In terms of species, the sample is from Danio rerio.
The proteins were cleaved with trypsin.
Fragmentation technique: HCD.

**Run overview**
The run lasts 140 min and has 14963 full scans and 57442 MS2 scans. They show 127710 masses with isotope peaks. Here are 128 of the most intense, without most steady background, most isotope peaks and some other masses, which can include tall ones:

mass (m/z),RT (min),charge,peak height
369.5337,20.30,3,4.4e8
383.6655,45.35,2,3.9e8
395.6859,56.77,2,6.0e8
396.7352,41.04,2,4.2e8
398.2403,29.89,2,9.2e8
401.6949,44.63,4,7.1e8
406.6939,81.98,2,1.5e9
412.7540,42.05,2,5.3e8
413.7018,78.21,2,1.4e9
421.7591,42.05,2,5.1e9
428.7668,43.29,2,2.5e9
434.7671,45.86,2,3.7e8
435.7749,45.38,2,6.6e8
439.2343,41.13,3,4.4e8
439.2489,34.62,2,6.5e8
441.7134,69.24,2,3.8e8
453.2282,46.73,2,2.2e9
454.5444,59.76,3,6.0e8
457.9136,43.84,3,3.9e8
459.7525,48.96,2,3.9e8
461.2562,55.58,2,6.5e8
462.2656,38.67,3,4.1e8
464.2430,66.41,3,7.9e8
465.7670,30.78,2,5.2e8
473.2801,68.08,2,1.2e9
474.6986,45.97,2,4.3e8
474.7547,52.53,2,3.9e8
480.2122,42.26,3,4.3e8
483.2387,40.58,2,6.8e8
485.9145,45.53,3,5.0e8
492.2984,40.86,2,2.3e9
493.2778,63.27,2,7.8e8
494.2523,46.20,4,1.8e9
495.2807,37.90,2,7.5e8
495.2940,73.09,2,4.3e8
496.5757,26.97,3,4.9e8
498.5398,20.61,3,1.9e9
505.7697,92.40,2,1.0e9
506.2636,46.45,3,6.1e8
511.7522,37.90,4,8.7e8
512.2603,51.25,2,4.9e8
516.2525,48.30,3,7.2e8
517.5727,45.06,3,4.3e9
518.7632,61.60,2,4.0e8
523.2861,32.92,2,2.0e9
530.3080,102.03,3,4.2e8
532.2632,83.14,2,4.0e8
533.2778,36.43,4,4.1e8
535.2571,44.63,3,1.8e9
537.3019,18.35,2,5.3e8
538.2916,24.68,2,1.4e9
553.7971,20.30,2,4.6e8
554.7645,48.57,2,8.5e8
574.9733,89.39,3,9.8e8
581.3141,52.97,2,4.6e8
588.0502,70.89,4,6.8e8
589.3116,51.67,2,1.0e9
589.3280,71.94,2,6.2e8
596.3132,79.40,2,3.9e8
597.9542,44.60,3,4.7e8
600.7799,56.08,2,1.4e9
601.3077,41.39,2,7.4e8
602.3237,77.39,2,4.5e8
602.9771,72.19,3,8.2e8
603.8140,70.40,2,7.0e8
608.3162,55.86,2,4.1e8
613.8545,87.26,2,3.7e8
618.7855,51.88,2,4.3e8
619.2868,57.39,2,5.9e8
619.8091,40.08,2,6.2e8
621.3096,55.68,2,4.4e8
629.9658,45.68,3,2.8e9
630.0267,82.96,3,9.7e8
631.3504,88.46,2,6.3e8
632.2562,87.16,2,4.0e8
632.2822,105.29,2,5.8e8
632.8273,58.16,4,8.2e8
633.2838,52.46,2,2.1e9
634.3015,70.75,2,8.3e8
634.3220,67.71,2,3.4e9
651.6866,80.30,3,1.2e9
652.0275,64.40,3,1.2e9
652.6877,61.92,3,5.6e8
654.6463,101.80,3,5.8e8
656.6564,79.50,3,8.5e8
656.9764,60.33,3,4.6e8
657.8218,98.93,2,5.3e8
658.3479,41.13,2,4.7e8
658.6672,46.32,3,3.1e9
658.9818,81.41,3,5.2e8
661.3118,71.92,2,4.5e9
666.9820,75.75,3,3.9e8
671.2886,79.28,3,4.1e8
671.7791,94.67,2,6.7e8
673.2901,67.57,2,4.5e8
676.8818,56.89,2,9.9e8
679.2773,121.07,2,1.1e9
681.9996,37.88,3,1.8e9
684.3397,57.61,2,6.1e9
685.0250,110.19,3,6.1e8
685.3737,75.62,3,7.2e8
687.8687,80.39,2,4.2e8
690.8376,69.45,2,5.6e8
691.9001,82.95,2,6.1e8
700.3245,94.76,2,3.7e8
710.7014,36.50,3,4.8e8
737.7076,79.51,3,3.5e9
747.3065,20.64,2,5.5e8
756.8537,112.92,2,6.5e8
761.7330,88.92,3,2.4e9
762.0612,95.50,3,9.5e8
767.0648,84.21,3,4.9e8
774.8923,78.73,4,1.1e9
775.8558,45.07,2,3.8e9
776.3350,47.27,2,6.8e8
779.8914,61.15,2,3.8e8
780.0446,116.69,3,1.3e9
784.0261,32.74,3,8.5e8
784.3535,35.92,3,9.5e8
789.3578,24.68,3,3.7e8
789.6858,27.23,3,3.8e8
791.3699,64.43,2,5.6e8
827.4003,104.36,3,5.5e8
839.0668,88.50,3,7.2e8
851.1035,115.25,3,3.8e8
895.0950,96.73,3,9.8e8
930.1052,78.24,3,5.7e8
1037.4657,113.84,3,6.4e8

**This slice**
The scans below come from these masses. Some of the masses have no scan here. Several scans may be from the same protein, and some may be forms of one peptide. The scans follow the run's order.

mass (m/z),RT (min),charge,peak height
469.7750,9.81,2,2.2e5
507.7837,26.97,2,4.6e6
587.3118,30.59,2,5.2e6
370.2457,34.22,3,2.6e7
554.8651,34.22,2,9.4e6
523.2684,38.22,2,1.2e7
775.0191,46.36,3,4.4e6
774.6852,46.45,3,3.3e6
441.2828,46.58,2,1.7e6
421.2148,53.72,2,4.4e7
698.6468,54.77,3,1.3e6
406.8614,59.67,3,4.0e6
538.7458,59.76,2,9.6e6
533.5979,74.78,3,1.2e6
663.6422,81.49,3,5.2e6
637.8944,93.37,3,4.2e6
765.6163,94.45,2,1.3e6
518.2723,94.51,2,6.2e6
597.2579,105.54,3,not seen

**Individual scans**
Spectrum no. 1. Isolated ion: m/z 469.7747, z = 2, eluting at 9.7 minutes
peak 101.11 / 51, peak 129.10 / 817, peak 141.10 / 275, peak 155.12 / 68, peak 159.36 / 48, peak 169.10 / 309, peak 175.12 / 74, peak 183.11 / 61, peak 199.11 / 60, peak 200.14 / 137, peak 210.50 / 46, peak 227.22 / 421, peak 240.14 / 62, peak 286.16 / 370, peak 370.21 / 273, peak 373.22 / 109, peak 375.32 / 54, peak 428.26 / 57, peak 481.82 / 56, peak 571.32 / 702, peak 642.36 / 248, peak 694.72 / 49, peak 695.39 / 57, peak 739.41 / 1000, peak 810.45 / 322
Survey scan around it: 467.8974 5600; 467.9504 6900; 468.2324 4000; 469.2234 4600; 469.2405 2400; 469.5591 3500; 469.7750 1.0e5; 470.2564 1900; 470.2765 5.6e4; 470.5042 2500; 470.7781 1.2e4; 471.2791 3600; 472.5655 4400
Interpretation: KAPAPTPTR
Probability: 99%
Peak identities:
739.41  y7
571.32  y5
286.16  y5++
810.45  y8
169.10  AP internal
141.10  AP-CO internal
370.21  y7++
642.36  y6
200.14  b2
373.22  y3
175.12  y1
240.14  APA internal
183.11  b2-NH3
199.11  PT internal
101.11  a1

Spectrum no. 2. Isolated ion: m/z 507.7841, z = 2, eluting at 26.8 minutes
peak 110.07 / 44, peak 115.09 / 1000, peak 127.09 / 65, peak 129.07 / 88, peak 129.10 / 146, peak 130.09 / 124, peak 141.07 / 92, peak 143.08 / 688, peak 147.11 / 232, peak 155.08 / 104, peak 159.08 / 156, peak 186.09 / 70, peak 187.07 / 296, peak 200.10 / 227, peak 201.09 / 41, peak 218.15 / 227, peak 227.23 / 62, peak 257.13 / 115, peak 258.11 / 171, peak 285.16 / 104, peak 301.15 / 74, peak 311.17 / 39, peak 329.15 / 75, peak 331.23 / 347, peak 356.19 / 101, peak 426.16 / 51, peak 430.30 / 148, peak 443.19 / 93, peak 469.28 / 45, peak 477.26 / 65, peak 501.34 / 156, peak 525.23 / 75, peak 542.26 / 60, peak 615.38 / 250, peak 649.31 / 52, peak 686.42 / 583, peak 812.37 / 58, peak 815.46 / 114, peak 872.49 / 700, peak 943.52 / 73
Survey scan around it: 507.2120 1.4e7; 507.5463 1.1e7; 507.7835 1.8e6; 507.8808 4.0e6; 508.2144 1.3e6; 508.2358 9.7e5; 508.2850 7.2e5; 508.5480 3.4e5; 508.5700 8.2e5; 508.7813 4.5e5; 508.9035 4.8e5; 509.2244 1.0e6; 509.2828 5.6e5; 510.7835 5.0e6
Interpretation: AAGEANAVLAK
Probability: 99%
Peak identities:
115.09  a2
872.49  y9
143.08  b2
686.42  y7
331.23  y3
187.07  GE internal
615.38  y6
147.11  y1
200.10  b3
218.15  y2
258.11  AGE internal
501.34  y5
159.08  GE-CO internal
430.30  y4
129.10  y1-H2O
130.09  y1-NH3
257.13  ANA internal
815.46  y8
285.16  NAV internal
356.19  ANAV internal
129.07  AG internal
329.15  b4
301.15  a4
943.52  y10
186.09  AN internal
201.09  EA internal

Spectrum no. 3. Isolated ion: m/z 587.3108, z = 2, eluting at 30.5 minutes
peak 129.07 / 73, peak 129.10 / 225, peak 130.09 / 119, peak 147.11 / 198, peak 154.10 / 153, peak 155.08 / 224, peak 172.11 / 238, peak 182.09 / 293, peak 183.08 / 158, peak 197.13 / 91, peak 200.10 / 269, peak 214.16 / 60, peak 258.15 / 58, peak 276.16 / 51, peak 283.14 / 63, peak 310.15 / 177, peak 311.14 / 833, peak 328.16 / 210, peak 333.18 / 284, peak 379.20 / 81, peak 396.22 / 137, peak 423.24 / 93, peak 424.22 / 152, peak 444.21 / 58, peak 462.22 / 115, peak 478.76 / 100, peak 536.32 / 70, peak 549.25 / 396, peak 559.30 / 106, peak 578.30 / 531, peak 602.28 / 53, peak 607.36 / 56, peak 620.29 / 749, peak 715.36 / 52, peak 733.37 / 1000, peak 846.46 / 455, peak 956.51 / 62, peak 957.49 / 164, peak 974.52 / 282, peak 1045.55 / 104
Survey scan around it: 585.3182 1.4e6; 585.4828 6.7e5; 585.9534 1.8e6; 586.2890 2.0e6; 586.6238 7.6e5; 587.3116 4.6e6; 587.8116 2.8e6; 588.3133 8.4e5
Interpretation: QAQILASEGEK
Probability: 99%
Peak identities:
733.37  y7
311.14  b3-NH3
620.29  y6
578.30  p-H2O++
846.46  y8
549.25  y5
182.09  b2-H2O
333.18  y3
974.52  y9
200.10  b2
172.11  a2
129.10  y1-H2O
328.16  b3
147.11  y1
310.15  b3-H2O
957.49  y9-NH3
183.08  b2-NH3
424.22  b4-NH3
130.09  y1-NH3
462.22  y4
1045.55  y10
478.76  y9-H2O++
423.24  b4-H2O
536.32  b5-H2O
956.51  y9-H2O
444.21  y4-H2O
258.15  y2-H2O
607.36  b6-H2O
602.28  y6-H2O
715.36  y7-H2O
276.16  y2

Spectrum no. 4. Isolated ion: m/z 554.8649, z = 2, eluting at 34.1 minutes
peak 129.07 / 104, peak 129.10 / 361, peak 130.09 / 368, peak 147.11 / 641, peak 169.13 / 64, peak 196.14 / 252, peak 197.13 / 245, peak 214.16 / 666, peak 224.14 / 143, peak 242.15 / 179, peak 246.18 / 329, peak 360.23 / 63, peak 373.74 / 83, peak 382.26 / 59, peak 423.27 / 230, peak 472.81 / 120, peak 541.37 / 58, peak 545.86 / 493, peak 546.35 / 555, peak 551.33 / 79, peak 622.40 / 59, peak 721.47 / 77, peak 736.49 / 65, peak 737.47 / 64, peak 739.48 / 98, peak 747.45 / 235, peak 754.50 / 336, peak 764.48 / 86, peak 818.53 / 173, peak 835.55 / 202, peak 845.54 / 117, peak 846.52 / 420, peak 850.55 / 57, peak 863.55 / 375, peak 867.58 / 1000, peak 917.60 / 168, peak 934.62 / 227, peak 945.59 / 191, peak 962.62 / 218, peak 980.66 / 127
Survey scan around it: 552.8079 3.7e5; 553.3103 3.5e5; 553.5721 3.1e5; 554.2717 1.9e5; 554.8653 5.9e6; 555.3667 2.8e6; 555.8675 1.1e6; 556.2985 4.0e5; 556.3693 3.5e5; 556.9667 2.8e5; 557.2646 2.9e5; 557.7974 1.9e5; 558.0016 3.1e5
Interpretation: QIIGRPVVVK
Probability: 99%
Peak identities:
867.58  y8
214.16  a2
147.11  y1
546.35  p-NH3++
545.86  p-H2O++
846.52  b8-NH3
863.55  b8
130.09  y1-NH3
129.10  y1-H2O
754.50  y7
246.18  y2
197.13  PV internal
747.45  b7-NH3
423.27  b8-H2O++
934.62  a9
962.62  b9
835.55  a8
945.59  b9-NH3
242.15  b2
224.14  b2-H2O
980.66  y9
472.81  b9-H2O++
845.54  b8-H2O
764.48  b7
373.74  b7-H2O++
551.33  b5-NH3
736.49  a7
737.47  y7-NH3
169.13  PV-CO internal
541.37  y5
850.55  y8-NH3

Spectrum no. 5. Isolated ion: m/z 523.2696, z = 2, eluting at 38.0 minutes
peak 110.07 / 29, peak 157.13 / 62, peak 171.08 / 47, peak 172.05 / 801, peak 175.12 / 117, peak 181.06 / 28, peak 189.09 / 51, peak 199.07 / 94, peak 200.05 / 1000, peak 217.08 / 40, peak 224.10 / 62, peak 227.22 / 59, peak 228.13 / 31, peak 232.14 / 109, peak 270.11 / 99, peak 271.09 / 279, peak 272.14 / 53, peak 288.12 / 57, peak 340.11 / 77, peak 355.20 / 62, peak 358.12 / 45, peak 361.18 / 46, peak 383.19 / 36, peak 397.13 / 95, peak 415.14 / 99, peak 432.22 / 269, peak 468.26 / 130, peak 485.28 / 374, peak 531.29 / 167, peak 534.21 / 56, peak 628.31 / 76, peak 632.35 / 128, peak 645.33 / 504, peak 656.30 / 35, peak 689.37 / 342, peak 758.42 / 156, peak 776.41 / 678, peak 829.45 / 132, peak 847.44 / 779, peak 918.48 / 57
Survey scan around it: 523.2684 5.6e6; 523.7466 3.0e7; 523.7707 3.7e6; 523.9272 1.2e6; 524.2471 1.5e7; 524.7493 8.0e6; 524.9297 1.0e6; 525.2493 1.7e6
Interpretation: ESAINVAEGR
Probability: 99%
Peak identities:
645.33  y6
432.22  y4
531.29  y5
758.42  y7
829.45  y8
175.12  y1
232.14  y2
270.11  b3-H2O
199.07  b2-H2O
628.31  y6-NH3
288.12  b3
189.09  a2
361.18  y3
217.08  b2
383.19  b4-H2O

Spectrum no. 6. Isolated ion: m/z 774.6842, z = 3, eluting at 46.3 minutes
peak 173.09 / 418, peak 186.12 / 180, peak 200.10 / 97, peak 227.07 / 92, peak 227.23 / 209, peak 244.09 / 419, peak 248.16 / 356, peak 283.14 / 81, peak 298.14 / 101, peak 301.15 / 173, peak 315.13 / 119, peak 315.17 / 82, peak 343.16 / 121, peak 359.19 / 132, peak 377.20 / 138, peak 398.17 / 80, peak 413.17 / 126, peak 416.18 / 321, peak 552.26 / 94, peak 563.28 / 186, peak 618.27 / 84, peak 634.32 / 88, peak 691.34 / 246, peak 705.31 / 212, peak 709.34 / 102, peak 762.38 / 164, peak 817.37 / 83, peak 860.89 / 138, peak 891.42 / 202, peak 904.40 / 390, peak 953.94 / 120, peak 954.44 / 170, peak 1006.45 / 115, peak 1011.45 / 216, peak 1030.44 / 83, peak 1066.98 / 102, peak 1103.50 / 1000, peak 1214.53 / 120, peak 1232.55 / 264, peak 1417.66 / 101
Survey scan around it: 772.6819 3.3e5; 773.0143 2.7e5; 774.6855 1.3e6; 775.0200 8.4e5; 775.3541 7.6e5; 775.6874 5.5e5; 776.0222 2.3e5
Interpretation: TAQDVSSTDGKEPDEAGAWETK
Probability: 99%
Peak identities:
1103.50  y10
244.09  QD internal
173.09  b2
904.40  y17++
248.16  y2
416.18  b4
1232.55  y11
691.34  y6
1011.45  y19++
891.42  y8
563.28  y4
186.12  GK internal
301.15  b3
954.44  y18++ isotope
762.38  y7
860.89  y16++
377.20  y3
359.19  y3-H2O
413.17  PDEA internal
343.16  QDV internal
1214.53  y11-H2O
953.94  y18++
315.13  AQD internal
1006.45  y9
1066.98  y20-NH3++
709.34  y13++
1417.66  y13
200.10  AQ internal
552.26  y10++
634.32  y5
817.37  y15++
315.17  GKE internal
283.14  b3-H2O
398.17  b4-H2O

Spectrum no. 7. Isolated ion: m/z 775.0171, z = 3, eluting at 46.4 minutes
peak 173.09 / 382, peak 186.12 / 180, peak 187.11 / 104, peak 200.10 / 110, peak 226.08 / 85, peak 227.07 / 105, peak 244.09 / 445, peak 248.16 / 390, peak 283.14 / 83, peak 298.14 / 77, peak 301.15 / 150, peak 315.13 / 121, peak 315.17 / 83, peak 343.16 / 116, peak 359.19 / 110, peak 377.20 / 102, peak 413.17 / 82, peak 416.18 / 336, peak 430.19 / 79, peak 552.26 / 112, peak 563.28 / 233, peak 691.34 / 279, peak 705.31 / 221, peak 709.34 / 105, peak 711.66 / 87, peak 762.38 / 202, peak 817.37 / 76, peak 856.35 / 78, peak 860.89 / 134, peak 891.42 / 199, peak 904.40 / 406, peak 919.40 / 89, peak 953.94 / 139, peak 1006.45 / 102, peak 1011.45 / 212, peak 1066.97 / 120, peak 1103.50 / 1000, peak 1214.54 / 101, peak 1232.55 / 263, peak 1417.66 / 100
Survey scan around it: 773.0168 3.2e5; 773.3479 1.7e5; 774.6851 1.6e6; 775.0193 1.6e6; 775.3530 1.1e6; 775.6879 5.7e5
Interpretation: TAQDVSSTDGKEPDEAGAWETK as its M+1 isotope
Probability: 99%
Peak identities:
1103.50  y10
244.09  QD internal
904.40  y17++
248.16  y2
173.09  b2
416.18  b4
691.34  y6
1232.55  y11
563.28  y4
1011.45  y19++
762.38  y7
891.42  y8
186.12  GK internal
301.15  b3
953.94  y18++
860.89  y16++
315.13  AQD internal
1066.97  y20-NH3++
343.16  QDV internal
552.26  y10++
200.10  AQ internal
359.19  y3-H2O
709.34  y13++
187.11  VS internal
377.20  y3
1006.45  y9
1214.54  y11-H2O
1417.66  y13
315.17  GKE internal
283.14  b3-H2O
413.17  PDEA internal
430.19  QDVS internal
817.37  y15++

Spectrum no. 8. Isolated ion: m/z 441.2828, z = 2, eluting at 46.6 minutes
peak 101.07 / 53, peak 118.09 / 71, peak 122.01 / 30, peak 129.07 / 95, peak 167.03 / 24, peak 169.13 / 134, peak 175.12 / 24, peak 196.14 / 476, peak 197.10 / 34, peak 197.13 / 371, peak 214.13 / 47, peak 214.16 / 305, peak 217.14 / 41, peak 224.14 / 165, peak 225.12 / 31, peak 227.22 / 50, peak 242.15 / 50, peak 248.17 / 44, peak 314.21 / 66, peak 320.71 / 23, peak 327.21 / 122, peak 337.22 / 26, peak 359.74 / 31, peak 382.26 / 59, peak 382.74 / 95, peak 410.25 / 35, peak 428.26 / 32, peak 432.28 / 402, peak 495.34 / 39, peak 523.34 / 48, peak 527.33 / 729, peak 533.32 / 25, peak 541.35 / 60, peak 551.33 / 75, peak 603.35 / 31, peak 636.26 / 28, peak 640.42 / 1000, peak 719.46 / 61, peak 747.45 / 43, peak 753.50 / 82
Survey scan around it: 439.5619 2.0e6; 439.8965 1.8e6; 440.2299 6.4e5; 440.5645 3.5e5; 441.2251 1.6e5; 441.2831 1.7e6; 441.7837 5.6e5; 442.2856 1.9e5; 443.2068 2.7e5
Compared with scan 4, the neutral mass is about 227.16 Da lighter. The peaks in common include scan 4's b2. Moved by the same mass: that scan's y5 to 314.21 (y3 here), y7 to 527.33 (y5 here), y8 to 640.42 (y6 here), y9 to 753.50 (y7 here).
Interpretation: QIIGRPVV
Probability: 99%
Peak identities:
640.42  y6
527.33  y5
432.28  p-H2O++
197.13  PV internal
214.16  a2
224.14  b2-H2O
169.13  PV-CO internal
327.21  IGR internal
382.74  b7++
753.50  y7
551.33  b5-NH3
118.09  y1
314.21  y3
101.07  a1
242.15  b2
214.13  GR internal
747.45  b7-NH3
410.25  GRPV internal
225.12  b2-NH3
337.22  b3-H2O
320.71  y6++

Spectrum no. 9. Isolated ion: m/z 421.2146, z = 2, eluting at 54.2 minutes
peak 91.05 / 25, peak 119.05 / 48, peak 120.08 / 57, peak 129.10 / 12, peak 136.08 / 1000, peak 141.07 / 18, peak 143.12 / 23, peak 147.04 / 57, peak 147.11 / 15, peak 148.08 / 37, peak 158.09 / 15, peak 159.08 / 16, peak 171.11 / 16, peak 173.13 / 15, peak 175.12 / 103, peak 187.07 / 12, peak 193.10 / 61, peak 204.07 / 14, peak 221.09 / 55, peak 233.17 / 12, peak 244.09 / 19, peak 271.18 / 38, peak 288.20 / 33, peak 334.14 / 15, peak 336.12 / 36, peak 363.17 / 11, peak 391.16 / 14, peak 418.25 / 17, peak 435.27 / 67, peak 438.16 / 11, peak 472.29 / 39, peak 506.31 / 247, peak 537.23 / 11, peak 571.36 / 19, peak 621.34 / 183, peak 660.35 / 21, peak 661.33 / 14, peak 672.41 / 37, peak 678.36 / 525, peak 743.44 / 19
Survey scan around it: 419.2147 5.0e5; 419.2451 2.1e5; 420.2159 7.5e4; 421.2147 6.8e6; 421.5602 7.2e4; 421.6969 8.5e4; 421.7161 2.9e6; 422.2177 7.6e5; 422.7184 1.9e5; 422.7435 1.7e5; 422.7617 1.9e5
Interpretation: YGDAFLR
Probability: 99%
Peak identities:
136.08  imm Y
678.36  y6
506.31  y4
621.34  y5
175.12  y1
435.27  y3
193.10  a2
120.08  imm F
221.09  b2
271.18  y2-NH3
336.12  b3
288.20  y2
660.35  y6-H2O
244.09  GDA internal
418.25  y3-NH3
159.08  DA-CO internal
334.14  DAF internal
158.09  y1-NH3
391.16  GDAF internal
661.33  y6-NH3
187.07  DA internal

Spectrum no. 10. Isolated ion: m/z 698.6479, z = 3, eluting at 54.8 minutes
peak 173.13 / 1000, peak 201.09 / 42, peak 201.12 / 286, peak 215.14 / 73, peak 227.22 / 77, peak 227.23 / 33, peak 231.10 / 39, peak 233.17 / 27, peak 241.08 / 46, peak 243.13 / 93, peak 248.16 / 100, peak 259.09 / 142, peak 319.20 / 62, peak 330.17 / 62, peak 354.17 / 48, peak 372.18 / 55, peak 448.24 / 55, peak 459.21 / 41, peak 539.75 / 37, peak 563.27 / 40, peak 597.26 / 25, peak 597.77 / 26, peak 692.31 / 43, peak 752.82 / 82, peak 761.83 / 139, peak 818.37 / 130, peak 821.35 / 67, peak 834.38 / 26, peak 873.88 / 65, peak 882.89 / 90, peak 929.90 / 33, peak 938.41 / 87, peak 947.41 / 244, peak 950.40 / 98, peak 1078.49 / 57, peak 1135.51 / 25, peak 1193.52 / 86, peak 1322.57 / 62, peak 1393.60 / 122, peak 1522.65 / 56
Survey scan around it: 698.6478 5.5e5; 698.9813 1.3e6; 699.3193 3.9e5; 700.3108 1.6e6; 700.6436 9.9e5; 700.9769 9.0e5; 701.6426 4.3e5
Interpretation: SLEEIEAEDKEEEDEATK
Probability: 99%
Peak identities:
173.13  a2
201.12  b2
947.41  y16++
259.09  EE internal
761.83  y13++
818.37  y14++
1393.60  y12
248.16  y2
950.40  y8
243.13  LE internal
882.89  y15++
938.41  y16-H2O++
1193.52  y10
752.82  y13-H2O++
215.14  LE-CO internal
821.35  y7
873.88  y15-H2O++
1322.57  y11
330.17  b3
319.20  y3
1078.49  y9
1522.65  y13
448.24  y4
372.18  LEE internal
354.17  LEE-H2O internal
241.08  EE-H2O internal
692.31  y6
201.09  EA internal
459.21  b4
563.27  y5
231.10  EE-CO internal
539.75  y9++
597.77  y10++ isotope
597.26  y10++

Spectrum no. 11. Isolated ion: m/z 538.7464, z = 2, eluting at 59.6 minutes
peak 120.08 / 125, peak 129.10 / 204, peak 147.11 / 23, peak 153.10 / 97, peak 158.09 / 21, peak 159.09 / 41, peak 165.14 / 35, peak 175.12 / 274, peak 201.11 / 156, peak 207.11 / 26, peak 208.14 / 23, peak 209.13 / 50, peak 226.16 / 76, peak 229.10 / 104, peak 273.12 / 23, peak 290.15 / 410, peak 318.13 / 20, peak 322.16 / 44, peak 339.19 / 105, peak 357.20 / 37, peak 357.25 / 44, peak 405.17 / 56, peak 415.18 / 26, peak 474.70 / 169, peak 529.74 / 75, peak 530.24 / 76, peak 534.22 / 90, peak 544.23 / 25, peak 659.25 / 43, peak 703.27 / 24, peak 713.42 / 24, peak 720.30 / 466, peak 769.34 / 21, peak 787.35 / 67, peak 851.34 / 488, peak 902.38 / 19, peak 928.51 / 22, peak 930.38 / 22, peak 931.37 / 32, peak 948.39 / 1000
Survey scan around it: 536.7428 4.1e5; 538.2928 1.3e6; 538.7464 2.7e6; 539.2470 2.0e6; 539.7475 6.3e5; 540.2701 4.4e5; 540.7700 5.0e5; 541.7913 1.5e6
Interpretation: KDDIADEDR
Probability: 55%
Close rivals: KDDIAEDDR (10%)
Peak identities (best match):
948.39  y8
290.15  y2
175.12  y1
474.70  y8++
534.22  y4
530.24  p-NH3++
529.74  p-H2O++
787.35  b7
931.37  y8-NH3
415.18  DDIA internal
273.12  y2-NH3
930.38  y8-H2O
769.34  b7-H2O
158.09  y1-NH3
902.38  b8

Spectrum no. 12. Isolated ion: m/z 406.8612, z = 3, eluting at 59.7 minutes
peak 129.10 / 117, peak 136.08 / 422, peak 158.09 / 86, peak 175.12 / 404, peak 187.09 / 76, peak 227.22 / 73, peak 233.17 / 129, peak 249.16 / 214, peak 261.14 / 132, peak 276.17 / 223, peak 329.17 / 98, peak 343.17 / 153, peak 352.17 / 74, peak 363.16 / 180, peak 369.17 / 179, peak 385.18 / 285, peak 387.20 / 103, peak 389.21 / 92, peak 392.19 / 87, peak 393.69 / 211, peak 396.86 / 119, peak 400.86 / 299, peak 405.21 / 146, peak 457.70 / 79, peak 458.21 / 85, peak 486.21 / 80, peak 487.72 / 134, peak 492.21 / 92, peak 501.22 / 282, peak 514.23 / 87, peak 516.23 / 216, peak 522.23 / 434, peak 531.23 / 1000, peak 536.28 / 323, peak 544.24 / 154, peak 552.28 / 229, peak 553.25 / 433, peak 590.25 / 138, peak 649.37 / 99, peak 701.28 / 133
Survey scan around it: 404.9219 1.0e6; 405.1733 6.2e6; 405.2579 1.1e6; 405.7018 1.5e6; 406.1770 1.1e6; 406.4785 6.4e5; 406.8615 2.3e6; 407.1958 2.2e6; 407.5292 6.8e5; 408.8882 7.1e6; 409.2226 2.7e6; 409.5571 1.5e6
Interpretation: ISGLIYEETR and a calcium ion in place of two protons (+37.947 Da), position not fixed by the fragments
Probability: 40%
Peak identities:
553.25  y9++
136.08  imm Y
175.12  y1
400.86  p-H2O+++
501.22  y8-NH3++
276.17  y2
369.17  y9+++
544.24  y9-H2O++
405.21  y3
387.20  y3-H2O
158.09  y1-NH3

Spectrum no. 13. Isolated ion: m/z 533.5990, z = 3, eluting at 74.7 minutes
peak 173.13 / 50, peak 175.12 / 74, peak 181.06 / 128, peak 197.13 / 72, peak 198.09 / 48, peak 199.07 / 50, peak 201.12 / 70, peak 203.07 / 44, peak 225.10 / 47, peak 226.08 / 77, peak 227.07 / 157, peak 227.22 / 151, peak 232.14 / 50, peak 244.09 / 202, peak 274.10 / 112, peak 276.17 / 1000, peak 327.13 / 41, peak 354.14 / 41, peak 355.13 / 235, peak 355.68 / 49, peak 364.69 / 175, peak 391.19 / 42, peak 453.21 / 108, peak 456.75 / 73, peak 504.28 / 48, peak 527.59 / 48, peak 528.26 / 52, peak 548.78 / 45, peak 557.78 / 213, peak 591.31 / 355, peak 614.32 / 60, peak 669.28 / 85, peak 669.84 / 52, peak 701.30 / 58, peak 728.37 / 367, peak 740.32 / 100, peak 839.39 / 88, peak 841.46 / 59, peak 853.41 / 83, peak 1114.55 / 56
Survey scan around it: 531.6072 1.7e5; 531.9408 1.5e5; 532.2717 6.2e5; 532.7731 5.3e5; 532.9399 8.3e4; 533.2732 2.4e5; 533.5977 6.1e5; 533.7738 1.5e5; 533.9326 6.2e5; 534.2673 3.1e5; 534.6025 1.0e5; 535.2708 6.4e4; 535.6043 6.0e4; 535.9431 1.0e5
Interpretation: QDQLSDALHSLDTR
Probability: 99%
Peak identities:
276.17  y2
728.37  y6
591.31  y5
355.13  b3-NH3
557.78  y10++
244.09  b2
364.69  y6++
227.07  b2-NH3
274.10  SDA internal
453.21  HSLD internal
740.32  b7-H2O
669.28  b6-H2O
853.41  b8-H2O
226.08  b2-H2O
175.12  y1
456.75  y8++
201.12  LS internal
614.32  y11++
841.46  y7
1114.55  y10
669.84  y12-NH3++
173.13  LS-CO internal
355.68  y6-H2O++
527.59  p-H2O+++
504.28  y4
225.10  HS internal
548.78  y10-H2O++
203.07  SD internal
391.19  y3
354.14  b3-H2O

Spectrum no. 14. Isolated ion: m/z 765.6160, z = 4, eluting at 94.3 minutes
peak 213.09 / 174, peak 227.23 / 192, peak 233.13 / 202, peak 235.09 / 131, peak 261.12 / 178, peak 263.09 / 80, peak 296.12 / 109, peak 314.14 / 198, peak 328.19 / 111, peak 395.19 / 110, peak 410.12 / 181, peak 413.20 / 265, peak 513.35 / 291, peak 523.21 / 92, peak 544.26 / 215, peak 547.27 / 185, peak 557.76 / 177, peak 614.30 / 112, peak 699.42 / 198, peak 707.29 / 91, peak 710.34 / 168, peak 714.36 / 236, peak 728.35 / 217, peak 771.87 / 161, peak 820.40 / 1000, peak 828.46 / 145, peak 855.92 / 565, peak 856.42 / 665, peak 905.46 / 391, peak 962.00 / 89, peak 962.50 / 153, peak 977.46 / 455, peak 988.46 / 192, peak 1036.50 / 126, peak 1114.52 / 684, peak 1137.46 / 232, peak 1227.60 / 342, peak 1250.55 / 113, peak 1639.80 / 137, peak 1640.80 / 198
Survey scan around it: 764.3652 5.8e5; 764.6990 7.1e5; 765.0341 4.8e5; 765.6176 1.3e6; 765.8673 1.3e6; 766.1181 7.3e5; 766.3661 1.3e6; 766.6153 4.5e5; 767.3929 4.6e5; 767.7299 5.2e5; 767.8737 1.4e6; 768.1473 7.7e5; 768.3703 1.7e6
Interpretation: VVETDPSPYC[+45.9877]IVAPDTVIHC[+45.9877]EGEPIKR
Probability: 90%
Peak identities:
820.40  y14++
1114.52  y9
856.42  y15++ isotope
855.92  y15++
977.46  y8
905.46  y16++
1227.60  y10
513.35  y4
413.20  PDTV internal
714.36  y12++
1137.46  b10
728.35  b7
544.26  b5
233.13  PY-CO internal
699.42  y6
1640.80  y14 isotope
314.14  TDP internal
988.46  b9
547.27  y14+++
410.12  PYC[+45.9877] internal
261.12  PY internal
557.76  y9++
213.09  DP internal
710.34  b7-H2O
771.87  y13++
962.50  y17++ isotope
828.46  y7
1639.80  y14
235.09  C[+45.9877]I-CO internal
1036.50  y18++
1250.55  b11
614.30  y10++
328.19  b3
296.12  TDP-H2O internal
523.21  PYC[+45.9877]I internal
707.29  PSPYC[+45.9877]I internal
962.00  y17++
263.09  C[+45.9877]I internal

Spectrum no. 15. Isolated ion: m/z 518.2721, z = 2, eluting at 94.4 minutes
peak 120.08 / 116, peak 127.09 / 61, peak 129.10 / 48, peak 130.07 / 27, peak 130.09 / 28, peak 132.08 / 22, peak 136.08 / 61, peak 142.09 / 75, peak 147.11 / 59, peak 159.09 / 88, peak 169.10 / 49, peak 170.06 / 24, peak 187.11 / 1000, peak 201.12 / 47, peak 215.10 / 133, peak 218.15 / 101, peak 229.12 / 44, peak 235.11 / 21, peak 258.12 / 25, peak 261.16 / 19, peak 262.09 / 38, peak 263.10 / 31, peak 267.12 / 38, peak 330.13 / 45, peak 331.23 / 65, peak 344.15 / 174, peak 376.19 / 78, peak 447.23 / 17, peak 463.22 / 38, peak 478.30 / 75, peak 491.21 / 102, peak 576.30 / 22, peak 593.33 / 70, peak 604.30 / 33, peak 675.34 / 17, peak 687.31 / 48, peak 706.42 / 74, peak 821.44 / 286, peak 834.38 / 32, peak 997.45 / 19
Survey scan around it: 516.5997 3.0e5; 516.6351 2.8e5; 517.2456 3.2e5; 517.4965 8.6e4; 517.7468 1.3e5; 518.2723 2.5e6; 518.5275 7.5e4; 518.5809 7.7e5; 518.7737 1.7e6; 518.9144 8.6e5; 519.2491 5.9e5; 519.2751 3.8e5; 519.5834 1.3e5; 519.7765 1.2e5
Interpretation: DVDLDFLAK
Probability: 99%
Peak identities:
187.11  a2
821.44  y7
344.15  DLD internal
215.10  b2
120.08  imm F
491.21  DLDF internal
218.15  y2
376.19  LDF internal
478.30  y4
706.42  y6
593.33  y5
331.23  y3
147.11  y1
129.10  y1-H2O
201.12  y2-NH3
330.13  b3
229.12  DL internal
263.10  DF internal
130.09  y1-NH3
576.30  y5-NH3
235.11  DF-CO internal
261.16  FL internal
447.23  DFLA internal

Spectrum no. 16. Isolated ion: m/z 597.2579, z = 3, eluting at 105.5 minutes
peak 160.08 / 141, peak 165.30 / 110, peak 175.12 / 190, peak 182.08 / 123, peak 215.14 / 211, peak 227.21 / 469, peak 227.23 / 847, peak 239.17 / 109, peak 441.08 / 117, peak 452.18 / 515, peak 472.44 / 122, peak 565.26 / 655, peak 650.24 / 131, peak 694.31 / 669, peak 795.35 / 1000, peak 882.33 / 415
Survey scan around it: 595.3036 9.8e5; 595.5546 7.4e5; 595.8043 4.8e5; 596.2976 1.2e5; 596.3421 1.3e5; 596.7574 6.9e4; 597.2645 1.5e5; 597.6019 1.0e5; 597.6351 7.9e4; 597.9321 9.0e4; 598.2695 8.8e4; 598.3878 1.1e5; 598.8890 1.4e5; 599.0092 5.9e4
Interpretation: MTN[+0.9840]GFSGADLTEIC[+45.9877]QR
Probability: 90%
Peak identities:
795.35  y6
694.31  y5
565.26  y4
452.18  y3
882.33  b9
215.14  LT internal
175.12  y1

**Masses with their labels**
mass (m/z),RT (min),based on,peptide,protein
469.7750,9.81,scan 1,KAPAPTPTR,mtdha
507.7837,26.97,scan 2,AAGEANAVLAK,stoml2
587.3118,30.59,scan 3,QAQILASEGEK,stoml2
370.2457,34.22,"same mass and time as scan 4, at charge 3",QIIGRPVVVK,lsm6
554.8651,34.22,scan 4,QIIGRPVVVK,lsm6
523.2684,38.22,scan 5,ESAINVAEGR,stoml2
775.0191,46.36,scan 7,TAQDVSSTDGKEPDEAGAWETK as its M+1 isotope,a variant or close relative of mtdha
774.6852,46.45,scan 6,TAQDVSSTDGKEPDEAGAWETK,a variant or close relative of mtdha
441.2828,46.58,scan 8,QIIGRPVV,lsm6
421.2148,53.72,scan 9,YGDAFLR,lsm6
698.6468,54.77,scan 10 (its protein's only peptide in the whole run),SLEEIEAEDKEEEDEATK,utp3 (rests on one peptide)
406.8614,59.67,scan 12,"ISGLIYEETR plus a calcium ion in place of two protons (+37.947 Da), site not determined (only a guess)","Histone H4 (A0AC58IZ17), if the peptide is right"
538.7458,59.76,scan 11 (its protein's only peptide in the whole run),KDDIADEDR (uncertain),"frg1, if the peptide is right (rests on one peptide)"
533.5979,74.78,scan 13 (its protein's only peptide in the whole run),QDQLSDALHSLDTR,ckap4 (rests on one peptide)
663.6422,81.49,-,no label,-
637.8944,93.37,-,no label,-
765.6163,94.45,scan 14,VVETDPSPYC[+45.9877]IVAPDTVIHC[+45.9877]EGEPIKR,vcp
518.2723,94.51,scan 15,DVDLDFLAK,vcp
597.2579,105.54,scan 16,MTN[+0.9840]GFSGADLTEIC[+45.9877]QR,vcp

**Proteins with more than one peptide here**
- Scans 1, 6 and 7: 2 peptides of Metadherin a (mtdha, A0A2R8QJH1) or of its close relatives.
- Scans 2, 3 and 5: 3 peptides of Stomatin-like protein 2, mitochondrial (stoml2, Q7SY50). These scans cover residues 217-226, 228-238 and 245-255 of its 355 residues.
- Scans 4, 8 and 9: 3 peptides of U6 snRNA-associated Sm-like protein LSm6 (lsm6, A0A8M2B6V1). These scans cover residues 24-33 and 70-76 of its 90 residues.
- Scans 14, 15 and 16: 3 peptides of Transitional endoplasmic reticulum ATPase (vcp, Q7ZU99). These scans cover residues 165-191 and 669-693 of its 806 residues.